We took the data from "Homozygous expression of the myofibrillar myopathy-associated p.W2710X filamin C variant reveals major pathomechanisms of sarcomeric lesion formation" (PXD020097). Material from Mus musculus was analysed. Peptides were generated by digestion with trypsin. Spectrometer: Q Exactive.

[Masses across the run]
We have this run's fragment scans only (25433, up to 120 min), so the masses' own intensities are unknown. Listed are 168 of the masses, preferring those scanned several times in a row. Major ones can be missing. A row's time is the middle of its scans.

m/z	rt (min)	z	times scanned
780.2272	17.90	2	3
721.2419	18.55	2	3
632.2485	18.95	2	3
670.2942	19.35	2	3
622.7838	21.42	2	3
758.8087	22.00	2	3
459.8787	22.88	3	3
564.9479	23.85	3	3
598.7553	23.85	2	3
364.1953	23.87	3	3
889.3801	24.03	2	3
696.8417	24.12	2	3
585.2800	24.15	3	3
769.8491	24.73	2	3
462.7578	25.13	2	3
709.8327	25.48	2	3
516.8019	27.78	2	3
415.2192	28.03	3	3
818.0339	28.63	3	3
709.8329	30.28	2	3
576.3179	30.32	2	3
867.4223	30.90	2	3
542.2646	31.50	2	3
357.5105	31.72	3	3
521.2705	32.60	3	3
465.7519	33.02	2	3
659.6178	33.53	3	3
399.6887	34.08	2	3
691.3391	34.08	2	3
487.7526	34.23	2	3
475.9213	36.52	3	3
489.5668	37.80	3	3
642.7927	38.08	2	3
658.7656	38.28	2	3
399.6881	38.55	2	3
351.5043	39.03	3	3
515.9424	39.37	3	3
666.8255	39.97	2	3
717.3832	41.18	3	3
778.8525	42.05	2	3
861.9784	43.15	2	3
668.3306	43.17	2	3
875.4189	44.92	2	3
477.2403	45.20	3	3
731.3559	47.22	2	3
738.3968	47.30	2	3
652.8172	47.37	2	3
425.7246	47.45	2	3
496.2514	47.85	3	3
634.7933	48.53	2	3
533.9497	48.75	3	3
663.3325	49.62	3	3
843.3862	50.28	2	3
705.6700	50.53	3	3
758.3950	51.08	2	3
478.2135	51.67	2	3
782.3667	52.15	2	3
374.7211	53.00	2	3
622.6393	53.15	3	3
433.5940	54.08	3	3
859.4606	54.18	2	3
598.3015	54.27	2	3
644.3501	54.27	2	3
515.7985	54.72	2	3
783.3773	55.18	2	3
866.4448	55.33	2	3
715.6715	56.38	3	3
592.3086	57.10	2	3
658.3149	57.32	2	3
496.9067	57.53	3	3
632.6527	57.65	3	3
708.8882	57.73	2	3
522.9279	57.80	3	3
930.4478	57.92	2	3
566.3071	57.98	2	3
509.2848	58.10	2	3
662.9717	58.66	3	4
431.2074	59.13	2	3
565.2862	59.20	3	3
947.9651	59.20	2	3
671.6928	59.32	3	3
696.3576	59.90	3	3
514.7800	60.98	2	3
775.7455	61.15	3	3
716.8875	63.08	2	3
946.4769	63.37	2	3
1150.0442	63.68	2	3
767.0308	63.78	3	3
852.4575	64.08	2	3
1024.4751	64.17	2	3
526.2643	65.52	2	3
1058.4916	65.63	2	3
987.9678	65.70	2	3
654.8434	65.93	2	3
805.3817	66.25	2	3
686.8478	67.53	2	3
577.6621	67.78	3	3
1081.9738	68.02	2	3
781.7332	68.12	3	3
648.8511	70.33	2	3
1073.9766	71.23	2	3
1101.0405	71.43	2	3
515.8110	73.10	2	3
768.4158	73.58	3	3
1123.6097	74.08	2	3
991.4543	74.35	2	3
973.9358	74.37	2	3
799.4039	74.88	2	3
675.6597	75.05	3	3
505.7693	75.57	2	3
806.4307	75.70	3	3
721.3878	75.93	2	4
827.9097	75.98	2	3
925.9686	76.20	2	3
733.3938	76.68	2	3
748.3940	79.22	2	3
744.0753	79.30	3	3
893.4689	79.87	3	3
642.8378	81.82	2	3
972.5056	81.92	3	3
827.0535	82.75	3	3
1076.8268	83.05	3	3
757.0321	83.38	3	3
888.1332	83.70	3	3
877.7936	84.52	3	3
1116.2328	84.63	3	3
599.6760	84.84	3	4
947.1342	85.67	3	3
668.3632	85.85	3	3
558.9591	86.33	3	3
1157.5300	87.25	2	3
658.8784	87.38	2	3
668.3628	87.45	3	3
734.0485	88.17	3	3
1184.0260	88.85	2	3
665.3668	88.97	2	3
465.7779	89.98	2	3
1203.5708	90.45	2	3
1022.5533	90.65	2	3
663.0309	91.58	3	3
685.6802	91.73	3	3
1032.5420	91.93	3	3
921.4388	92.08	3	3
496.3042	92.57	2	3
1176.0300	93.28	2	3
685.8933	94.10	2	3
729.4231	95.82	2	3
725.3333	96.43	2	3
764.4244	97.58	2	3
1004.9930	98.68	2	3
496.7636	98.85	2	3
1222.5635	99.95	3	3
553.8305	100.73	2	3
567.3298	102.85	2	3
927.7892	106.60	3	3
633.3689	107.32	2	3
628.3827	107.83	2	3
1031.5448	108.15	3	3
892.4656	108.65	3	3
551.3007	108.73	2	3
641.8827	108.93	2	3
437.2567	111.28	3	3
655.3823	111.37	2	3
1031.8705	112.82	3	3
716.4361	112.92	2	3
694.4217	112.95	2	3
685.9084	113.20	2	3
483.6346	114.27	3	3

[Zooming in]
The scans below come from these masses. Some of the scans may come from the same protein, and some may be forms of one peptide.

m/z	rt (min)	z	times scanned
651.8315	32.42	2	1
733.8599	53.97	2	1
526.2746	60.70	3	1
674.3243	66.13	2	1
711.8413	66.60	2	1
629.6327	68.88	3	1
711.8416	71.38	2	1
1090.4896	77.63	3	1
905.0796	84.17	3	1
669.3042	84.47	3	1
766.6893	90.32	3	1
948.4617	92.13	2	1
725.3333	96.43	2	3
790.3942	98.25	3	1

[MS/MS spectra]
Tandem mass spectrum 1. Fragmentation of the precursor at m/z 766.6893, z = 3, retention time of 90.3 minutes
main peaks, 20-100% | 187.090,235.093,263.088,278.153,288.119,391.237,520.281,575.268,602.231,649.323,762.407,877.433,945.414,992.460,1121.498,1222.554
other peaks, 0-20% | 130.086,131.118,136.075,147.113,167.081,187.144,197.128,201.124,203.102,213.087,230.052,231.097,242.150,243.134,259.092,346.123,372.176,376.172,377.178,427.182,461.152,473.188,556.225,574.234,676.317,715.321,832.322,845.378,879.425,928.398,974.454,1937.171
Putative peptide: MMLQATGETITEDDIEELMK, 99%
Protein: Troponin C, slow skeletal and cardiac muscles (Tnnc1, P19123)
Annotation: y1-NH3 130.086 | y1 147.113 | internal ET-CO 203.102 | internal ET-H2O 213.087 | internal ET 231.097 | a2 235.093 | internal LQ 242.150 | internal IE 243.134 | internal EE 259.092 | b2 263.088 | y2 278.153 | internal TGE 288.119 | internal TED 346.123 | internal IEE 372.176 | b3 376.172 | y3 391.237 | internal TEDD 461.152 | internal EDDI 473.188 | y4 520.281 | b5 575.268 | y5 649.323 | b6 676.317 | b7-H2O 715.321 | y6 762.407 | y7 877.433 | b9-H2O 945.414 | y8-H2O 974.454 | y8 992.460 | y9 1121.498 | y10 1222.554

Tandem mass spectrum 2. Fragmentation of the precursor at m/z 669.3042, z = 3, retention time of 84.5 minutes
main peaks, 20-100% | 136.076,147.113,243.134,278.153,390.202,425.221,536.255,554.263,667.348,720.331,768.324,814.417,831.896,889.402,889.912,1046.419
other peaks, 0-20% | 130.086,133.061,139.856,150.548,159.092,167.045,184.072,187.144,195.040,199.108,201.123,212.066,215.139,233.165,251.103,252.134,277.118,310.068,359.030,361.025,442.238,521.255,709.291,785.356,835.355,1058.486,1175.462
Putative peptide: NNDGRIDYDEFLEFMK, 99%
Protein: Troponin C, slow skeletal and cardiac muscles (Tnnc1, P19123)
Annotation: y1-NH3 130.086 | imm Y 136.076 | y1 147.113 | b2-NH3 212.066 | internal LE-CO 215.139 | internal LE 243.134 | internal EF 277.118 | y2 278.153 | internal EFL 390.202 | y3 425.221 | internal DGRI 442.238 | y4-H2O 536.255 | y4 554.263 | y5 667.348 | b7-NH3 768.324 | b7 785.356 | y6 814.417 | y13++ 831.896 | y14++ 889.402 | b9-NH3 1046.419 | y8 1058.486 | b10-NH3 1175.462

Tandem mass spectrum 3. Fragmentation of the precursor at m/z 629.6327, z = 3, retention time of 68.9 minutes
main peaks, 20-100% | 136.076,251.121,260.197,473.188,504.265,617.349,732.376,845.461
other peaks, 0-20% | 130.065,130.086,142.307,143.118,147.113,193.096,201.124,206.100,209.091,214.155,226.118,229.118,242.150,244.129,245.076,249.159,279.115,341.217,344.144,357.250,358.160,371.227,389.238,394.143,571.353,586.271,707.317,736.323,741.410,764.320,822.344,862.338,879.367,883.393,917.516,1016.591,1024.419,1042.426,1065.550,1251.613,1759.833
Putative peptide: MFDKNADGYIDLDELK, 99%
Protein: Troponin C, slow skeletal and cardiac muscles (Tnnc1, P19123)
Annotation: y1-NH3 130.086 | imm Y 136.076 | y1 147.113 | internal ID-CO 201.124 | internal ID 229.118 | internal DK 244.129 | internal DE 245.076 | a2 251.121 | y2 260.197 | b2 279.115 | internal DLD 344.144 | internal LDE 358.160 | y3-H2O 371.227 | y3 389.238 | b3 394.143 | internal DLDE 473.188 | y4 504.265 | y5 617.349 | b6 707.317 | y6 732.376 | b7 822.344 | y7 845.461 | b8-NH3 862.338 | b8 879.367 | b9-H2O 1024.419 | b9 1042.426 | y9 1065.550 | y11 1251.613

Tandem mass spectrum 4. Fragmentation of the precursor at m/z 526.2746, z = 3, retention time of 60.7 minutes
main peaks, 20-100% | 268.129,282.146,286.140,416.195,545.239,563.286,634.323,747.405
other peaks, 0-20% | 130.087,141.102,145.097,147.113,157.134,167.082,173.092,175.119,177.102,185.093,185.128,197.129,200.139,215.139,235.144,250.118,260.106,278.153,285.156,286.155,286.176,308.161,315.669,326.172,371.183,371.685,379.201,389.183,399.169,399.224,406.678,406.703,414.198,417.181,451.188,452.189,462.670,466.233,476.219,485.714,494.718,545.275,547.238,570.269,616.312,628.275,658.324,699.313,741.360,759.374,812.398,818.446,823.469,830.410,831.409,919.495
Putative peptide: RIEISC(+57.02)ALATEASR, 90%
Protein: Pleckstrin homology domain-containing family A member 6 (Plekha6, Q7TQG1)
Annotation: internal AT-CO 145.097 | internal AL-CO 157.134 | internal AT 173.092 | y1 175.119 | internal AL 185.128 | y5++ 282.146 | internal LAT 286.176 | b6-H2O++ 371.183 | b6-NH3++ 371.685 | b7-H2O++ 406.703 | y5-H2O 545.275 | y5 563.286 | y6-H2O 616.312 | y6 634.323 | b12++ 658.324 | b6-H2O 741.360 | y7 747.405 | b6 759.374 | b7-H2O 812.398 | y8 818.446 | b7 830.410 | b7 iso1 831.409

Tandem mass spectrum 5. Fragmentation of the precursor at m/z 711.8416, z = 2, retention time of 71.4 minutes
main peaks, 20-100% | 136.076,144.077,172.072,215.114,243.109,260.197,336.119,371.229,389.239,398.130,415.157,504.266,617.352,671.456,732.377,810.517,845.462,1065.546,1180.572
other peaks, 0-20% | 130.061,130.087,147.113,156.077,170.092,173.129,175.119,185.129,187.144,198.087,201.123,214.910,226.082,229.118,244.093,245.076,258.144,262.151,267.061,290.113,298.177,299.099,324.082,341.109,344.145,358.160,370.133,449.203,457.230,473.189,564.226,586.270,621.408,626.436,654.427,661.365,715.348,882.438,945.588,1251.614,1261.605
Against scan 3, this peptide measures about 464.21 Da lighter. The peaks in common include scan 3's y2, y3, y4, y5, y6, y7, y9 and y11. Shifted by that mass: that scan's b6 to 243.109 (b2 here), b8 to 415.157 (b4 here).
Putative peptide: (+57.02)-NADGYIDLDELK, 65%
Protein: Troponin C, slow skeletal and cardiac muscles (Tnnc1, P19123), if the peptide is right
Annotation: y1-NH3 130.087 | imm Y 136.076 | a1 144.077 | y1 147.113 | b1 172.072 | internal ID-CO 201.123 | a2 215.114 | b2-NH3 226.082 | internal ID 229.118 | b2 243.109 | internal ADG 244.093 | internal DE 245.076 | y2 260.197 | internal DGY 336.119 | b3-NH3 341.109 | internal DLD 344.145 | internal LDE 358.160 | y3-H2O 371.229 | y3 389.239 | b4-NH3 398.130 | b4 415.157 | internal DGYI 449.203 | internal IDLD 457.230 | internal DLDE 473.189 | y4 504.266 | y5 617.352 | y6-NH3 715.348 | y6 732.377 | y7 845.462 | y9 1065.546 | y10 1180.572 | y11 1251.614

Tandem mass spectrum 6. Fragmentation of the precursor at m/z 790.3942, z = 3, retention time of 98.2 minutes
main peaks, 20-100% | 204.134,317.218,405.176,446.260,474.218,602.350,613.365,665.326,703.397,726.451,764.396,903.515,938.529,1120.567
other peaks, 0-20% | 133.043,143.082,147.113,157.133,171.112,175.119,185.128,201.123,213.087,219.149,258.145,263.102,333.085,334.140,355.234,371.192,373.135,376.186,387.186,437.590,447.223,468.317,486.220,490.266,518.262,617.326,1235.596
Putative peptide: AAFDIFVLGAEDGC(+57.02)ISTK(+27.99)ELGK, 90%
Protein: Troponin C, slow skeletal and cardiac muscles (Tnnc1, P19123)
Annotation: imm C(cam) 133.043 | b2 143.082 | y1 147.113 | internal LG 171.112 | internal IS 201.123 | y2 204.134 | internal TK(+27.99) 258.145 | internal FD 263.102 | y3 317.218 | internal DGC(+57.02) 333.085 | internal AFD 334.140 | internal LGAE 371.192 | internal GAED 373.135 | internal FDI 376.186 | internal TK(+27.99)E 387.186 | b4 405.176 | y4 446.260 | internal AFDI 447.223 | internal STK(+27.99)E 474.218 | a5 490.266 | b5 518.262 | y5 602.350 | b6 665.326 | y6 703.397 | b7 764.396 | y8 903.515 | y10 1120.567 | y11 1235.596

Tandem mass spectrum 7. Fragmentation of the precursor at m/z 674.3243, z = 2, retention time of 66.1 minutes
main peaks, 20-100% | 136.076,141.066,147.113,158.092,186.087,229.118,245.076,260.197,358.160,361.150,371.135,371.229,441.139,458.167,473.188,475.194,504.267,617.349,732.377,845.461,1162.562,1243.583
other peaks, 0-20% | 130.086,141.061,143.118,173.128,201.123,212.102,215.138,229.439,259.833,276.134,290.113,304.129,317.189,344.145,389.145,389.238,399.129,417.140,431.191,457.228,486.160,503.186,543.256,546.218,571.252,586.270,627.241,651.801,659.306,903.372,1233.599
Against scan 3, the neutral mass is about 539.24 Da lighter. The peaks in common include that scan's y1, y2, y3, y4, y5, y6 and y7. Shifted by that mass: that scan's b9 to 503.186 (b5 here).
Putative peptide: NAD(-18.01)GYIDLDELK, 85%
Protein: Troponin C, slow skeletal and cardiac muscles (Tnnc1, P19123)
Annotation: y1-NH3 130.086 | imm Y 136.076 | y1 147.113 | a2 158.092 | b2 186.087 | internal ID-CO 201.123 | internal ID 229.118 | internal DE 245.076 | y2 260.197 | internal DLD 344.145 | internal LDE 358.160 | y3-H2O 371.229 | internal AD(-18.01)GY 389.145 | y3 389.238 | internal D(-18.01)GYI 431.191 | internal IDLD 457.228 | internal DLDE 473.188 | a5 475.194 | b5-NH3 486.160 | b5 503.186 | y4 504.267 | y5 617.349 | y6 732.377 | y7 845.461 | y10 1162.562 | y11 1233.599

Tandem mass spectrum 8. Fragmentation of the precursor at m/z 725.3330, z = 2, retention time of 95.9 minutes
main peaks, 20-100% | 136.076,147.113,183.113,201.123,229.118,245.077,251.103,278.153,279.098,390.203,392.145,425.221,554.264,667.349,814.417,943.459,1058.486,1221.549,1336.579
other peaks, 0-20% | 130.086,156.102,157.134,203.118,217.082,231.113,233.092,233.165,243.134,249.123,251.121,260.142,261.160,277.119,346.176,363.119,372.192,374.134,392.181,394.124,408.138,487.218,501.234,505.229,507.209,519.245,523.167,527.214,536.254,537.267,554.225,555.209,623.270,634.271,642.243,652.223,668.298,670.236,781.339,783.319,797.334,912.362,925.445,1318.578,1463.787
Relative to scan 2, the neutral mass is about 556.24 Da lighter. Shared peaks include scan 2's y1, y2, y3, y4, y5, y6 and y8. Moved by the same mass: scan 2's b7 to 229.118 (b2 here).
Putative peptide: IDYDEFLEFMK, 99%
Protein: Troponin C, slow skeletal and cardiac muscles (Tnnc1, P19123)
Annotation: y1-NH3 130.086 | imm Y 136.076 | y1 147.113 | a2 201.123 | internal DE-CO 217.082 | b2 229.118 | internal FL-CO 233.165 | internal LE 243.134 | internal DE 245.077 | internal EF-CO 249.123 | internal DY-CO 251.103 | y2-H2O 260.142 | internal FL 261.160 | internal EF 277.119 | y2 278.153 | internal DY 279.098 | internal EFL-H2O 372.192 | internal DEF-H2O 374.134 | internal EFL 390.203 | internal DEF 392.145 | b3 392.181 | internal DYD 394.124 | internal YDE 408.138 | y3 425.221 | internal DEFL 505.229 | b4 507.209 | internal EFLE 519.245 | internal DYDE 523.167 | y4-H2O 536.254 | internal FLEF 537.267 | y4 554.264 | internal YDEF 555.209 | y5 667.349 | b6 783.319 | y6 814.417 | y7-H2O 925.445 | y7 943.459 | y8 1058.486 | y9 1221.549 | y10 1336.579

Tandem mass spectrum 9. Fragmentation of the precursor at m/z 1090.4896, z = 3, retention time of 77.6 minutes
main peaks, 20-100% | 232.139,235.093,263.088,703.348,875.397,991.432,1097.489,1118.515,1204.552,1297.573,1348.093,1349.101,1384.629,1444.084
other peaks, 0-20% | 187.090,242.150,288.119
Putative peptide: MMLQATGETITEDDIEELMKDGDKNNDGR, 90%
Protein: Troponin C, slow skeletal and cardiac muscles (Tnnc1, P19123)
Annotation: y2 232.139 | a2 235.093 | internal LQ 242.150 | b2 263.088 | internal TGE 288.119 | y6 703.348 | y8 875.397 | y19++ 1097.489 | y10 1118.515 | y21++ 1204.552 | y23++ 1297.573 | b24++ 1348.093

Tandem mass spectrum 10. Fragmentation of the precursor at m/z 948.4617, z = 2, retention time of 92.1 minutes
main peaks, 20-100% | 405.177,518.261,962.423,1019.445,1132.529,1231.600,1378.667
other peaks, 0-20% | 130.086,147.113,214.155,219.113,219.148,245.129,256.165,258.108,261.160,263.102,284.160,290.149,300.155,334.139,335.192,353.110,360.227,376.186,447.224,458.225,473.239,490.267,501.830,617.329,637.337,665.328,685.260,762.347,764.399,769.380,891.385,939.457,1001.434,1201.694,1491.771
Against scan 6, this peptide measures about 473.25 Da lighter. The peaks in common include that scan's b4, b5, b6, b7 and y1. Shifted by that mass: that scan's y11 to 762.347 (y7 here).
Putative peptide: AAFDIFVLGAED(-18.01)GC(+57.02)ISTK, 85%
Protein: Troponin C, slow skeletal and cardiac muscles (Tnnc1, P19123)
Annotation: y1-NH3 130.086 | y1 147.113 | internal AF 219.113 | internal GAE 258.108 | internal IF 261.160 | internal FD 263.102 | b3 290.149 | internal AFD 334.139 | y3 335.192 | internal IFV 360.227 | internal FDI 376.186 | b4 405.177 | internal AFDI 447.224 | a5 490.267 | b5 518.261 | a6 637.337 | b6 665.328 | y7 762.347 | b7 764.399 | y8 891.385 | precursor-H2O++ 939.457 | y9 962.423 | y10-H2O 1001.434 | y10 1019.445 | y11 1132.529 | b12 1231.600 | y13 1378.667

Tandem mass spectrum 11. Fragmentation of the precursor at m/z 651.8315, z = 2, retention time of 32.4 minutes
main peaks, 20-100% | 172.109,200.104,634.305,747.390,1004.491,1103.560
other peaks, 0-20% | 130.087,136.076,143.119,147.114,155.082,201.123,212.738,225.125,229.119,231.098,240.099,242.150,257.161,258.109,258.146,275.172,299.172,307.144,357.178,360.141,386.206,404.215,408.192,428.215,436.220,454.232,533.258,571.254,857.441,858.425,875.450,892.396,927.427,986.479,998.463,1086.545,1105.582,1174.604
Putative peptide: (+57.02)-AAVEQLTEEQK, 85%
Protein: Troponin C, slow skeletal and cardiac muscles (Tnnc1, P19123)
Annotation: y1-NH3 130.087 | y1 147.114 | a2 172.109 | b2 200.104 | internal VE-CO 201.123 | internal VE 229.119 | internal TE 231.098 | internal EQ-H2O 240.099 | internal QL 242.150 | y2-H2O 257.161 | internal EQ 258.109 | y2-NH3 258.146 | y2 275.172 | b3 299.172 | internal VEQ 357.178 | internal TEE 360.141 | y3-H2O 386.206 | y3 404.215 | b4 428.215 | y4 533.258 | y5 634.305 | y6 747.390 | y7-H2O 857.441 | y7-NH3 858.425 | y7 875.450 | y8-H2O 986.479 | y8 1004.491 | y9 1103.560 | y10 1174.604

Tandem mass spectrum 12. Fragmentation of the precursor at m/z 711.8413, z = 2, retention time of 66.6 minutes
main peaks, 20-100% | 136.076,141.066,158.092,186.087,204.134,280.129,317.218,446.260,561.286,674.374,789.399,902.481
Putative peptide: no reliable match

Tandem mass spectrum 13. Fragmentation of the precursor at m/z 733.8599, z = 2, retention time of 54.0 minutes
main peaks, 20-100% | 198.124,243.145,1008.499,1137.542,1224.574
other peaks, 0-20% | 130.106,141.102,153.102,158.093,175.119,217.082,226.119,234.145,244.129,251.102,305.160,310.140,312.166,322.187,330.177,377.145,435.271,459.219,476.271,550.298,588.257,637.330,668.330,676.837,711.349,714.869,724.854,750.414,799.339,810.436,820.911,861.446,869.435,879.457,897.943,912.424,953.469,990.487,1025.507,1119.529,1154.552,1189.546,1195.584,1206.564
Putative peptide: (+57.02)-GKSEEELSDLFR, 90%
Protein: Troponin C, slow skeletal and cardiac muscles (Tnnc1, P19123)
Annotation: y1-NH3 158.093 | y1 175.119 | internal SE 217.082 | b2-NH3 226.119 | b2 243.145 | y2-NH3 305.160 | b3-H2O 312.166 | y2 322.187 | b3 330.177 | y3 435.271 | b4 459.219 | y4 550.298 | b5 588.257 | y5 637.330 | y11-NH3++ 668.330 | y11++ 676.837 | precursor-H2O++ 724.854 | y6 750.414 | y7-H2O 861.446 | y7 879.457 | y8-H2O 990.487 | y8 1008.499 | y9-H2O 1119.529 | y9 1137.542 | y10-H2O 1206.564 | y10 1224.574

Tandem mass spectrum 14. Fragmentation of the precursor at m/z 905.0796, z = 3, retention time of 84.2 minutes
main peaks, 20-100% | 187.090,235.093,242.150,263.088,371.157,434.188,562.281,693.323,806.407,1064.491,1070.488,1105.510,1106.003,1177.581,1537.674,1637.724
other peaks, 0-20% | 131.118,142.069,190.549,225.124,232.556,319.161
Compared with scan 1, the neutral mass is about 415.17 Da heavier. The peaks in common include scan 1's b2. Moved by the same mass: scan 1's y1 to 562.281 (y5 here), y2 to 693.323 (y6 here), y3 to 806.407 (y7 here), y5 to 1064.491 (y9 here), y10 to 1637.724 (y14 here).
Putative peptide: MMLQATGETITEDDIEELMKDGDK, 90%
Protein: Troponin C, slow skeletal and cardiac muscles (Tnnc1, P19123)
Annotation: a2 235.093 | internal LQ 242.150 | b2 263.088 | y3 319.161 | y4 434.188 | y5 562.281 | y6 693.323 | y7 806.407 | y9 1064.491 | y20++ 1105.510 | y20++ iso1 1106.003 | y14 1637.724

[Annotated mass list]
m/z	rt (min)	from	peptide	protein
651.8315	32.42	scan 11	(+57.02)-AAVEQLTEEQK	Tnnc1
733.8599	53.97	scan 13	(+57.02)-GKSEEELSDLFR	Tnnc1
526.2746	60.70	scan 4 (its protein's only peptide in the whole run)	RIEISC(+57.02)ALATEASR	Plekha6 (rests on one peptide)
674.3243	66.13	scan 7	NAD(-18.01)GYIDLDELK	Tnnc1
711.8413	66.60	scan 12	unknown	-
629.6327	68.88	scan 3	MFDKNADGYIDLDELK	Tnnc1
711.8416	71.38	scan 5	(+57.02)-NADGYIDLDELK (uncertain)	Tnnc1, if the peptide is right
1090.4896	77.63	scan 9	MMLQATGETITEDDIEELMKDGDKNNDGR	Tnnc1
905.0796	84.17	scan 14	MMLQATGETITEDDIEELMKDGDK	Tnnc1
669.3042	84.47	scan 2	NNDGRIDYDEFLEFMK	Tnnc1
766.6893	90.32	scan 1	MMLQATGETITEDDIEELMK	Tnnc1
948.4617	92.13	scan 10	AAFDIFVLGAED(-18.01)GC(+57.02)ISTK	Tnnc1
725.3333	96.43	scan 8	IDYDEFLEFMK	Tnnc1
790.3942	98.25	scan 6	AAFDIFVLGAEDGC(+57.02)ISTK(+27.99)ELGK	Tnnc1

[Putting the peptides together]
- Scans 1, 2, 3, 6, 7, 8, 9, 10, 11, 13 and 14: 11 peptides of Troponin C, slow skeletal and cardiac muscles (Tnnc1, P19123). These scans cover residues 7-17, 22-43 and 91-158 of its 161 residues. Scan 5 may belong here too.